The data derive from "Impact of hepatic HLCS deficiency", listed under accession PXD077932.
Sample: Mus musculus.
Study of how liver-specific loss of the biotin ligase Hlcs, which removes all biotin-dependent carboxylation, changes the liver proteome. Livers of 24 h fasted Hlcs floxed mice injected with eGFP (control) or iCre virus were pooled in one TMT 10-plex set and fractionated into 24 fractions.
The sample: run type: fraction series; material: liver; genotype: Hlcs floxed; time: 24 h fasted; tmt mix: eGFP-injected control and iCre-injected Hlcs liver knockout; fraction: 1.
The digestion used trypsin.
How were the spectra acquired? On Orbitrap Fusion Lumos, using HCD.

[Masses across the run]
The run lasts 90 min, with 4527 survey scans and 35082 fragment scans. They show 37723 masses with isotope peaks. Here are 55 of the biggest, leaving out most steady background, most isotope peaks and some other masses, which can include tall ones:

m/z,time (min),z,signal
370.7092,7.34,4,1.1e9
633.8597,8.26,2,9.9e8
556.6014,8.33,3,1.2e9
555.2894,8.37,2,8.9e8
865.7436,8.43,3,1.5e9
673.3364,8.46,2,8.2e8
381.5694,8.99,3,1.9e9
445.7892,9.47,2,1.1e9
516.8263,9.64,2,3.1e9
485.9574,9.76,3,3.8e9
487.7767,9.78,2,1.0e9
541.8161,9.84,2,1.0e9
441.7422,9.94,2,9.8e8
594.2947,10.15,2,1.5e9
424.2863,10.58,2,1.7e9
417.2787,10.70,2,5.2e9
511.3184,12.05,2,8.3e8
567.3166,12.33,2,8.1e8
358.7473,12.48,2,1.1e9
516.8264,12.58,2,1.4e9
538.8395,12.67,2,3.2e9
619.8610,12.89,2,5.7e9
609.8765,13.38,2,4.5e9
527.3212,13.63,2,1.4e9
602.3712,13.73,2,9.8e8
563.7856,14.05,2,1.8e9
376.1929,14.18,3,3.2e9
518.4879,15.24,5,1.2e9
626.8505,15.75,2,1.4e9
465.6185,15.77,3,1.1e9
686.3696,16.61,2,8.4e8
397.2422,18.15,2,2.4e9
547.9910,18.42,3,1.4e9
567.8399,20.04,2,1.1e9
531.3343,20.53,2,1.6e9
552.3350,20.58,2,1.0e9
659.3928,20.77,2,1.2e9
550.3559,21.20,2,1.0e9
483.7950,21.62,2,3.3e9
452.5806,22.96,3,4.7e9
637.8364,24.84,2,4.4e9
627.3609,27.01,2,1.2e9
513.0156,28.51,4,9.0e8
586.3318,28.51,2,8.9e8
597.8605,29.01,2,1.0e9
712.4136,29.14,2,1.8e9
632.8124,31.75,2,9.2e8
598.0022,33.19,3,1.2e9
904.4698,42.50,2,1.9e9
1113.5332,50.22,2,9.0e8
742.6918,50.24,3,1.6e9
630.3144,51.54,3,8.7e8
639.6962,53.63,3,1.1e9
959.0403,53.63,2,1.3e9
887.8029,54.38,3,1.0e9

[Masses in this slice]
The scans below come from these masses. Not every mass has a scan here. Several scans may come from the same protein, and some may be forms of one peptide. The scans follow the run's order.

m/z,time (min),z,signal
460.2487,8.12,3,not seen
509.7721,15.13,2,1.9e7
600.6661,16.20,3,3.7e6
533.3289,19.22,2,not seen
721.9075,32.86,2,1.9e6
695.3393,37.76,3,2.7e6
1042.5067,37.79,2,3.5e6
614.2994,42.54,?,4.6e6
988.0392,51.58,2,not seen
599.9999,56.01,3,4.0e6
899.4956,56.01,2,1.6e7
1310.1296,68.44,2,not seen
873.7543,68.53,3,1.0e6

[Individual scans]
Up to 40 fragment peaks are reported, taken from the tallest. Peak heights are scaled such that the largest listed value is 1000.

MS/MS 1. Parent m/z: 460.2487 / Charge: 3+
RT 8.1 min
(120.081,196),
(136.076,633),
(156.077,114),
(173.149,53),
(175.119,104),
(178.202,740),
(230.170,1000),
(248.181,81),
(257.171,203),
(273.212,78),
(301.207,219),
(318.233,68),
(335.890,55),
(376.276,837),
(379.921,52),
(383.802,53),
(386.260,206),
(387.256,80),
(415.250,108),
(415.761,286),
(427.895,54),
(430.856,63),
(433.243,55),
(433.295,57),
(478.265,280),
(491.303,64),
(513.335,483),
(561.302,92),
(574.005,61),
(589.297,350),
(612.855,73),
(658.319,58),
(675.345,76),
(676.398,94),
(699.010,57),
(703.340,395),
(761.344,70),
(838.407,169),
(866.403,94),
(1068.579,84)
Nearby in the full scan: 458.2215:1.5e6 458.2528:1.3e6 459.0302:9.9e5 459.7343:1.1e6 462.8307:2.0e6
Interpreted peaks:
m/z 136.076: Y immonium
m/z 230.170: intact tag
m/z 257.171: y2++
m/z 273.212: a1
m/z 301.207: b1
m/z 376.276: y1
m/z 433.243: a2
m/z 513.335: y2
m/z 561.302: a3
m/z 589.297: b3
m/z 675.345: a4
m/z 676.398: y3
m/z 703.340: b4
m/z 838.407: a5
m/z 866.403: b5
First choice: (+229.16)-AC(+57.02)QNYHK(+229.16), 95%
Source protein: Phosphatidylcholine transfer protein (Pctp, Q5SV41)

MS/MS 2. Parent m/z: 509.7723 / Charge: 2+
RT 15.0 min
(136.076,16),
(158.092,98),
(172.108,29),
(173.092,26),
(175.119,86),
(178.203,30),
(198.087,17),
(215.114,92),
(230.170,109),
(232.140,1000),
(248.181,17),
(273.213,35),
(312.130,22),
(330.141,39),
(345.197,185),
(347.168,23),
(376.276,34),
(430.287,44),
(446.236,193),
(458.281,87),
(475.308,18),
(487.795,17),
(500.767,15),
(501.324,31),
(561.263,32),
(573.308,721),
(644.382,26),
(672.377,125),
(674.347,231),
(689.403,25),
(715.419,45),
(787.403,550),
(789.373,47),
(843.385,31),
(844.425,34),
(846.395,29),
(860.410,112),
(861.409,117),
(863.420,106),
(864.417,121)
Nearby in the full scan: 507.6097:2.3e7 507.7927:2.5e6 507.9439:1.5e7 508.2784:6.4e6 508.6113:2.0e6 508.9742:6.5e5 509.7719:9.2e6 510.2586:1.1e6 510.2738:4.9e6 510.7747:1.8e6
Interpreted peaks:
m/z 158.092: y1-NH3
m/z 175.119: y1
m/z 215.114: y2-NH3
m/z 230.170: intact tag
m/z 232.140: y2
m/z 330.141: y3-NH3
m/z 345.197: b1
m/z 347.168: y3
m/z 430.287: a2
m/z 446.236: y4
m/z 458.281: b2
m/z 500.767: prec-H2O++
m/z 561.263: y5
m/z 573.308: b3
m/z 644.382: a4
m/z 672.377: b4
m/z 674.347: y6
m/z 787.403: b5
m/z 844.425: b6
First choice: (+229.16)-DLDVDGR, 99%
Source protein: Phosphatidylcholine transfer protein (Pctp, Q5SV41)

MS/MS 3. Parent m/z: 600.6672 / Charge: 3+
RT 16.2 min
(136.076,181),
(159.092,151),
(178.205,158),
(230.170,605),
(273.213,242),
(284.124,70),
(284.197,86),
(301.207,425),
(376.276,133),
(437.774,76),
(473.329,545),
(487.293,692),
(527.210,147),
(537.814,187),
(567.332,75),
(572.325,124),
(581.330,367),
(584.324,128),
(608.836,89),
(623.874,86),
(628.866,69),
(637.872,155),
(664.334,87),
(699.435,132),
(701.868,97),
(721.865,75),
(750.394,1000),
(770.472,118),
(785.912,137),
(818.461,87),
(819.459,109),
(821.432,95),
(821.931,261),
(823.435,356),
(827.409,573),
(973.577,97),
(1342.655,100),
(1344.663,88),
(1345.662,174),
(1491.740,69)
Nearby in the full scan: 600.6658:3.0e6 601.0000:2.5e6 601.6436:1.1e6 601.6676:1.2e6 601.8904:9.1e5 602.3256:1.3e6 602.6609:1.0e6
Interpreted peaks:
m/z 159.092: W immonium
m/z 230.170: intact tag
m/z 273.213: a1
m/z 284.124: internal-PGE
m/z 301.207: b1
m/z 376.276: y1
m/z 473.329: y2
m/z 487.293: y6++
m/z 527.210: internal-PGEQD
m/z 584.324: b4
m/z 608.836: y8++
m/z 664.334: b10++
m/z 699.435: y4-NH3
m/z 701.868: y10++
m/z 750.394: y11++
m/z 770.472: y5-NH3
m/z 827.409: b6
m/z 973.577: y6
First choice: (+229.16)-APGEQDWASRPK(+229.16), 99%
Source protein: Interferon regulatory factor 2-binding protein 2 (Irf2bp2, E9Q1P8)

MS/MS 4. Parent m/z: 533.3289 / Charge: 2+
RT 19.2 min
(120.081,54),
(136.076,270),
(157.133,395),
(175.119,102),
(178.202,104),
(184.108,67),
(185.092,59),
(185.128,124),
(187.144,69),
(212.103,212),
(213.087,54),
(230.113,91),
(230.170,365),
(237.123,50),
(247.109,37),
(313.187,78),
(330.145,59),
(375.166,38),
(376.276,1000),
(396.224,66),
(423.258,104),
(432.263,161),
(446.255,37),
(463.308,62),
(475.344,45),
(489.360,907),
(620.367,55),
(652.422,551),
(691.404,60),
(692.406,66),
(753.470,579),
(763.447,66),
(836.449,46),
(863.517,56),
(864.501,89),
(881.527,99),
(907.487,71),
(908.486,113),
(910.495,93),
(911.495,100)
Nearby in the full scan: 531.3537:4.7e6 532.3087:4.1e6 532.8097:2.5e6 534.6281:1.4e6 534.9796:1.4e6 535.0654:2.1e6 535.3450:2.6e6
Interpreted peaks:
m/z 136.076: Y immonium
m/z 157.133: a2
m/z 185.128: b2
m/z 212.103: internal-QT-H2O
m/z 230.113: internal-QT
m/z 230.170: intact tag
m/z 313.187: b3
m/z 376.276: y1
m/z 396.224: b4-H2O
m/z 432.263: y5-H2O++
m/z 489.360: y2
m/z 652.422: y3
m/z 753.470: y4
m/z 863.517: y5-H2O
m/z 864.501: y5-NH3
m/z 881.527: y5
First choice: AIQTYLK(+229.16), 99%
Source protein: Protein mono-ADP-ribosyltransferase PARP3 (Parp3, Q3ULW8)

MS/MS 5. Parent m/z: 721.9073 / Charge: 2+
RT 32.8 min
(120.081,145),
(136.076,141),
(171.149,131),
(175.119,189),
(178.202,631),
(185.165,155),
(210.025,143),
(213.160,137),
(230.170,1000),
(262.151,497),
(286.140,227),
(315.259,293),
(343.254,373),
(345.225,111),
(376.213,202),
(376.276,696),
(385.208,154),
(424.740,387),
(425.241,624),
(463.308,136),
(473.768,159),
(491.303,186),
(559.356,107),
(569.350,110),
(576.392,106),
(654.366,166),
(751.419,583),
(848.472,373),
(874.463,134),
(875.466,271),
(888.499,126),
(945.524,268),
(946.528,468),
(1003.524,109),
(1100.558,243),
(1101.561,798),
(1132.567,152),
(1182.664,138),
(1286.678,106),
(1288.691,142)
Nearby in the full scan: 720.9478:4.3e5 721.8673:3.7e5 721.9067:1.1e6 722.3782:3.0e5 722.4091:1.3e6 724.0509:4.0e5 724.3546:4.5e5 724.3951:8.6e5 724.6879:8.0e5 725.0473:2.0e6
Interpreted peaks:
m/z 175.119: y1
m/z 230.170: intact tag
m/z 262.151: y2
m/z 315.259: a1
m/z 343.254: b1
m/z 569.350: b3
m/z 874.463: y8
m/z 1100.558: y10
First choice: (+229.16)-LPEPIVSTDSR, 99%
Source protein: Bone morphogenetic protein 1 (Bmp1, P98063)

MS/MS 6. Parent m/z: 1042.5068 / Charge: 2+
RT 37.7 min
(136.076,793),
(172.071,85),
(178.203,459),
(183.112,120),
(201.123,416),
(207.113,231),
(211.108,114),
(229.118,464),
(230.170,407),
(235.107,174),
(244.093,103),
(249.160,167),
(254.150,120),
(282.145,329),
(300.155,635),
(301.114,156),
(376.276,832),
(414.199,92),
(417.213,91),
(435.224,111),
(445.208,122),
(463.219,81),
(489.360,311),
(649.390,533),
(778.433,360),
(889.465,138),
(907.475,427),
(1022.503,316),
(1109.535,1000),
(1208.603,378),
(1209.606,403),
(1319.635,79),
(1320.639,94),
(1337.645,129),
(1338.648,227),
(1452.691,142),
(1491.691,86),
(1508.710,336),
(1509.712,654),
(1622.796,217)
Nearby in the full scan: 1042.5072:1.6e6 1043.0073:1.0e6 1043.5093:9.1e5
Interpreted peaks:
m/z 136.076: Y immonium
m/z 172.071: internal-GN
m/z 201.123: a2
m/z 207.113: internal-AY-CO
m/z 211.108: b2-H2O
m/z 229.118: b2
m/z 230.170: intact tag
m/z 235.107: internal-AY
m/z 244.093: internal-NE
m/z 282.145: b3-H2O
m/z 300.155: b3
m/z 301.114: internal-GNE
m/z 376.276: y1
m/z 414.199: internal-LGNE
m/z 435.224: a4
m/z 445.208: b4-H2O
m/z 463.219: b4
m/z 489.360: y2
m/z 649.390: y3
m/z 778.433: y4
m/z 889.465: y5-H2O
m/z 907.475: y5
m/z 1022.503: y6
m/z 1109.535: y7
m/z 1208.603: y8
m/z 1209.606: y8 M+1
m/z 1319.635: y9-H2O
m/z 1320.639: y9-H2O M+1
m/z 1337.645: y9
m/z 1491.691: y11-NH3
m/z 1508.710: y11
First choice: EVAYLGNEVSDEEC(+57.02)LK(+229.16), 99%
Source protein: N-acylneuraminate cytidylyltransferase (Cmas, Q99KK2)

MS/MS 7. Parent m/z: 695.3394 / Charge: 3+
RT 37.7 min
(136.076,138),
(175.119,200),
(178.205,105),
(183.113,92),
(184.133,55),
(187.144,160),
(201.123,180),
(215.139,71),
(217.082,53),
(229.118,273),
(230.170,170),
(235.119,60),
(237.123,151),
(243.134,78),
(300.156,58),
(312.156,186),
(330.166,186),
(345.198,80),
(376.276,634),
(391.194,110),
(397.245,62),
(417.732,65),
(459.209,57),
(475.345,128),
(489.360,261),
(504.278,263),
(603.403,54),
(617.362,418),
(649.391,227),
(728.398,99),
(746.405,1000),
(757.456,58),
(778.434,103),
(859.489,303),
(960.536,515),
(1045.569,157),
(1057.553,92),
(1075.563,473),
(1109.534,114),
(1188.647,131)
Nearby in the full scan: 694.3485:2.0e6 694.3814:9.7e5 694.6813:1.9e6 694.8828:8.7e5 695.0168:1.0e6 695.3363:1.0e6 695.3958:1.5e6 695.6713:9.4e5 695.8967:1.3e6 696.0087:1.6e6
The same neutral mass as scan 6, in a different charge state and at about the same time. Recurring here: scan 6's b2, b3, y1, y2, y3, y4 and y7.
Interpreted peaks:
m/z 136.076: Y immonium
m/z 201.123: a2
m/z 229.118: b2
m/z 230.170: intact tag
m/z 300.156: b3
m/z 376.276: y1
m/z 489.360: y2
m/z 649.391: y3
m/z 778.434: y4
m/z 1109.534: y7
First choice: EVAYLGNEVSDEEC(+57.02)LK(+229.16), 90%
Source protein: N-acylneuraminate cytidylyltransferase (Cmas, Q99KK2)

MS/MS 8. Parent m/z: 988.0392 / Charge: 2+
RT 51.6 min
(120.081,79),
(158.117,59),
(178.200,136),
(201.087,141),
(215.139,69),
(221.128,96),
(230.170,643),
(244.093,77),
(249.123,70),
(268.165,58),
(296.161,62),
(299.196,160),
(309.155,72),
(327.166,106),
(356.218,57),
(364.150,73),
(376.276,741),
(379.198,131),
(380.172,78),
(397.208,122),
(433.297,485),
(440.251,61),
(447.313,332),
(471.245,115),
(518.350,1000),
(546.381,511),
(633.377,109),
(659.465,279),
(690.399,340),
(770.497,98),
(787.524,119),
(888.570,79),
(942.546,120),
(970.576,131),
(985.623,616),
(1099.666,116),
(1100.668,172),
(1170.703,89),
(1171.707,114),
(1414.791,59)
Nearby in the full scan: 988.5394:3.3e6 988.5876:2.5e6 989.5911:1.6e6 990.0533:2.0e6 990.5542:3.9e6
Interpreted peaks:
m/z 120.081: F immonium
m/z 201.087: b2
m/z 215.139: internal-LT
m/z 221.128: internal-TF-CO
m/z 230.170: intact tag
m/z 244.093: internal-DQ
m/z 249.123: internal-TF
m/z 296.161: b3-H2O
m/z 309.155: internal-PTQ-H2O
m/z 327.166: internal-PTQ
m/z 364.150: internal-TFD
m/z 376.276: y1
m/z 397.208: b4-H2O
m/z 433.297: y2
m/z 440.251: internal-PTQI
m/z 546.381: y3
m/z 659.465: y4
m/z 770.497: y5-NH3
m/z 787.524: y5
m/z 888.570: y6
m/z 985.623: y7
m/z 1099.666: y8
m/z 1170.703: y9
m/z 1171.707: y9 M+1
First choice: EALTFDQANPTQILGK(+229.16), 99%
Source protein: Phospholipase A-2-activating protein (Plaa, P27612)

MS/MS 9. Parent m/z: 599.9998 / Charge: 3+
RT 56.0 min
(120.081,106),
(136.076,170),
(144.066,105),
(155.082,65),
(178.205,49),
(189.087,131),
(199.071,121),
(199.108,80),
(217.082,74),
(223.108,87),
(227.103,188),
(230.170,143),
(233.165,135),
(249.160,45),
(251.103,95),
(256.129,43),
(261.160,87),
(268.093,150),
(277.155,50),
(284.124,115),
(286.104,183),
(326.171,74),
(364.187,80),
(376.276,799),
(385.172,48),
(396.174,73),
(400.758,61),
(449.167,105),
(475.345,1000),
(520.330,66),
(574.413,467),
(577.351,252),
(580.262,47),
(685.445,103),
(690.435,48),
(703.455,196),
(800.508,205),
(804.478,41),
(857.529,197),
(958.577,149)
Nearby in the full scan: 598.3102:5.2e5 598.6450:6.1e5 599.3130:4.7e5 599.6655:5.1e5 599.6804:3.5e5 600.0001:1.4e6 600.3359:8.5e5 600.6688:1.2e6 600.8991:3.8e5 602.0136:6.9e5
Interpreted peaks:
m/z 120.081: F immonium
m/z 136.076: Y immonium
m/z 155.082: internal-GP
m/z 189.087: a2
m/z 199.071: b2-H2O
m/z 199.108: internal-PE-CO
m/z 217.082: b2
m/z 223.108: internal-SY-CO
m/z 227.103: internal-PE
m/z 230.170: intact tag
m/z 233.165: internal-LF-CO
m/z 249.160: internal-YL-CO
m/z 251.103: internal-SY
m/z 256.129: internal-TGP
m/z 261.160: internal-LF
m/z 277.155: internal-YL
m/z 284.124: internal-GPE
m/z 286.104: b3-H2O
m/z 326.171: internal-PEV
m/z 364.187: internal-SYL
m/z 376.276: y1
m/z 385.172: internal-TGPE
m/z 400.758: y5++
m/z 449.167: b4-H2O
m/z 475.345: y2
m/z 574.413: y3
m/z 580.262: b5
m/z 685.445: y4-H2O
m/z 703.455: y4
m/z 800.508: y5
m/z 857.529: y6
m/z 958.577: y7
First choice: DTSYLFITGPEVVK(+229.16), 99%
Source protein: Propionyl-CoA carboxylase beta chain, mitochondrial (Pccb, Q99MN9)

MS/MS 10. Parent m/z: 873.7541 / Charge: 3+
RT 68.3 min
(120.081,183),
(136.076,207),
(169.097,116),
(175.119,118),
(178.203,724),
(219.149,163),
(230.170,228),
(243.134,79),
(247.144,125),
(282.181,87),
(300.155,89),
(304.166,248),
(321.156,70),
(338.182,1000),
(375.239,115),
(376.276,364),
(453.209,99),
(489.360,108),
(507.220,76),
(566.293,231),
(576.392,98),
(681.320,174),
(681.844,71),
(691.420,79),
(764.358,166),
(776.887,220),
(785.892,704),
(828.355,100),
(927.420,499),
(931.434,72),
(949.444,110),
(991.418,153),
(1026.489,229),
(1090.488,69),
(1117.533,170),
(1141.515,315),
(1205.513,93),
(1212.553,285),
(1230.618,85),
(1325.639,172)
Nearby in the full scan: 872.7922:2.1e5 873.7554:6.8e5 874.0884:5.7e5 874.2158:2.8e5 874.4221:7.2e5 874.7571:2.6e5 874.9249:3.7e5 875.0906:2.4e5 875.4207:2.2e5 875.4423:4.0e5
Interpreted peaks:
m/z 120.081: F immonium
m/z 136.076: Y immonium
m/z 169.097: internal-PA
m/z 175.119: y1
m/z 219.149: a2
m/z 243.134: internal-LE
m/z 247.144: b2
m/z 282.181: internal-PAL
m/z 300.155: internal-LEG
m/z 304.166: b3
m/z 321.156: y2-NH3
m/z 338.182: y2
m/z 453.209: y3
m/z 566.293: y4
m/z 681.320: y5
m/z 764.358: y6-CH4SO
m/z 828.355: y6
m/z 927.420: y7-CH4SO
m/z 931.434: b9-H2O
m/z 949.444: b9
m/z 991.418: y7
m/z 1026.489: y8-CH4SO
m/z 1090.488: y8
m/z 1117.533: b11
m/z 1141.515: y9-CH4SO
m/z 1205.513: y9
m/z 1212.553: y10-CH4SO
m/z 1230.618: b12
m/z 1325.639: y11-CH4SO
First choice: VFGVLEGC(+57.02)SPALLADVYM(+15.99)DLDYR, 99%
Source protein: Phosphatidylcholine transfer protein (Pctp, Q5SV41)

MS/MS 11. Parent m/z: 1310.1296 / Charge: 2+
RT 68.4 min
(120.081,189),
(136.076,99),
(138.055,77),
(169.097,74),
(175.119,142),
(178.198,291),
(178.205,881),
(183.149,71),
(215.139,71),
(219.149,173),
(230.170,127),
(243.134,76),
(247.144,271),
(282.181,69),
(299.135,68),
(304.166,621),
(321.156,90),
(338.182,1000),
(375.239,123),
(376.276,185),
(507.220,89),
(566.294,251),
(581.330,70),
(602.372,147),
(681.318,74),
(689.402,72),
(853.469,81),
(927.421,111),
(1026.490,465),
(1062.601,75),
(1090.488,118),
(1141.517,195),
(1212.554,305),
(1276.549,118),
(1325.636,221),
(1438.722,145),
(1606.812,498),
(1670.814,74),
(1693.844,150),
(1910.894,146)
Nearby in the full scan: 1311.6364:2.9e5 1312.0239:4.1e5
Same neutral mass as scan 10, at another charge and at about the same time. Shared peaks include that scan's b2, b3, y1, y2, y4, y5 and y8.
Interpreted peaks:
m/z 120.081: F immonium
m/z 136.076: Y immonium
m/z 175.119: y1
m/z 219.149: a2
m/z 247.144: b2
m/z 282.181: internal-PAL
m/z 304.166: b3
m/z 321.156: y2-NH3
m/z 338.182: y2
m/z 566.294: y4
m/z 581.330: internal-PALLAD
m/z 681.318: y5
m/z 927.421: y7-CH4SO
m/z 1026.490: y8-CH4SO
m/z 1090.488: y8
m/z 1141.517: y9-CH4SO
m/z 1212.554: y10-CH4SO
m/z 1276.549: y10
m/z 1325.636: y11-CH4SO
m/z 1438.722: y12-CH4SO
m/z 1606.812: y14-CH4SO
m/z 1670.814: y14
m/z 1693.844: y15-CH4SO
m/z 1910.894: y17-CH4SO
First choice: VFGVLEGC(+57.02)SPALLADVYM(+15.99)DLDYR, 90%
Source protein: Phosphatidylcholine transfer protein (Pctp, Q5SV41)

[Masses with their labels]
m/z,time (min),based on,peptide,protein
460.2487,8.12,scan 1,(+229.16)-AC(+57.02)QNYHK(+229.16),Pctp
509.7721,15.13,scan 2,(+229.16)-DLDVDGR,Pctp
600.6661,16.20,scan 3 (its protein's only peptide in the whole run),(+229.16)-APGEQDWASRPK(+229.16),Irf2bp2 (rests on one peptide)
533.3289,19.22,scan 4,AIQTYLK(+229.16),Parp3
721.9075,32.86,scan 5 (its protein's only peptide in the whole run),(+229.16)-LPEPIVSTDSR,Bmp1 (rests on one peptide)
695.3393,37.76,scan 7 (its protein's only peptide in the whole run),EVAYLGNEVSDEEC(+57.02)LK(+229.16),Cmas (rests on one peptide)
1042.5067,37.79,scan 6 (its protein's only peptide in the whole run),EVAYLGNEVSDEEC(+57.02)LK(+229.16),Cmas (rests on one peptide)
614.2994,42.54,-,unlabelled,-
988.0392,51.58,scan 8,EALTFDQANPTQILGK(+229.16),Plaa
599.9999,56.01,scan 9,DTSYLFITGPEVVK(+229.16),Pccb
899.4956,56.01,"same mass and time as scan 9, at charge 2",DTSYLFITGPEVVK(+229.16),Pccb
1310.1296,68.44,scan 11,VFGVLEGC(+57.02)SPALLADVYM(+15.99)DLDYR,Pctp
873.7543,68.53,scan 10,VFGVLEGC(+57.02)SPALLADVYM(+15.99)DLDYR,Pctp

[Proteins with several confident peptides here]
- Scans 1, 2, 10 and 11: 3 peptides of Phosphatidylcholine transfer protein (Pctp, Q5SV41). These scans cover residues 56-78, 122-128 and 206-212 of its 214 residues.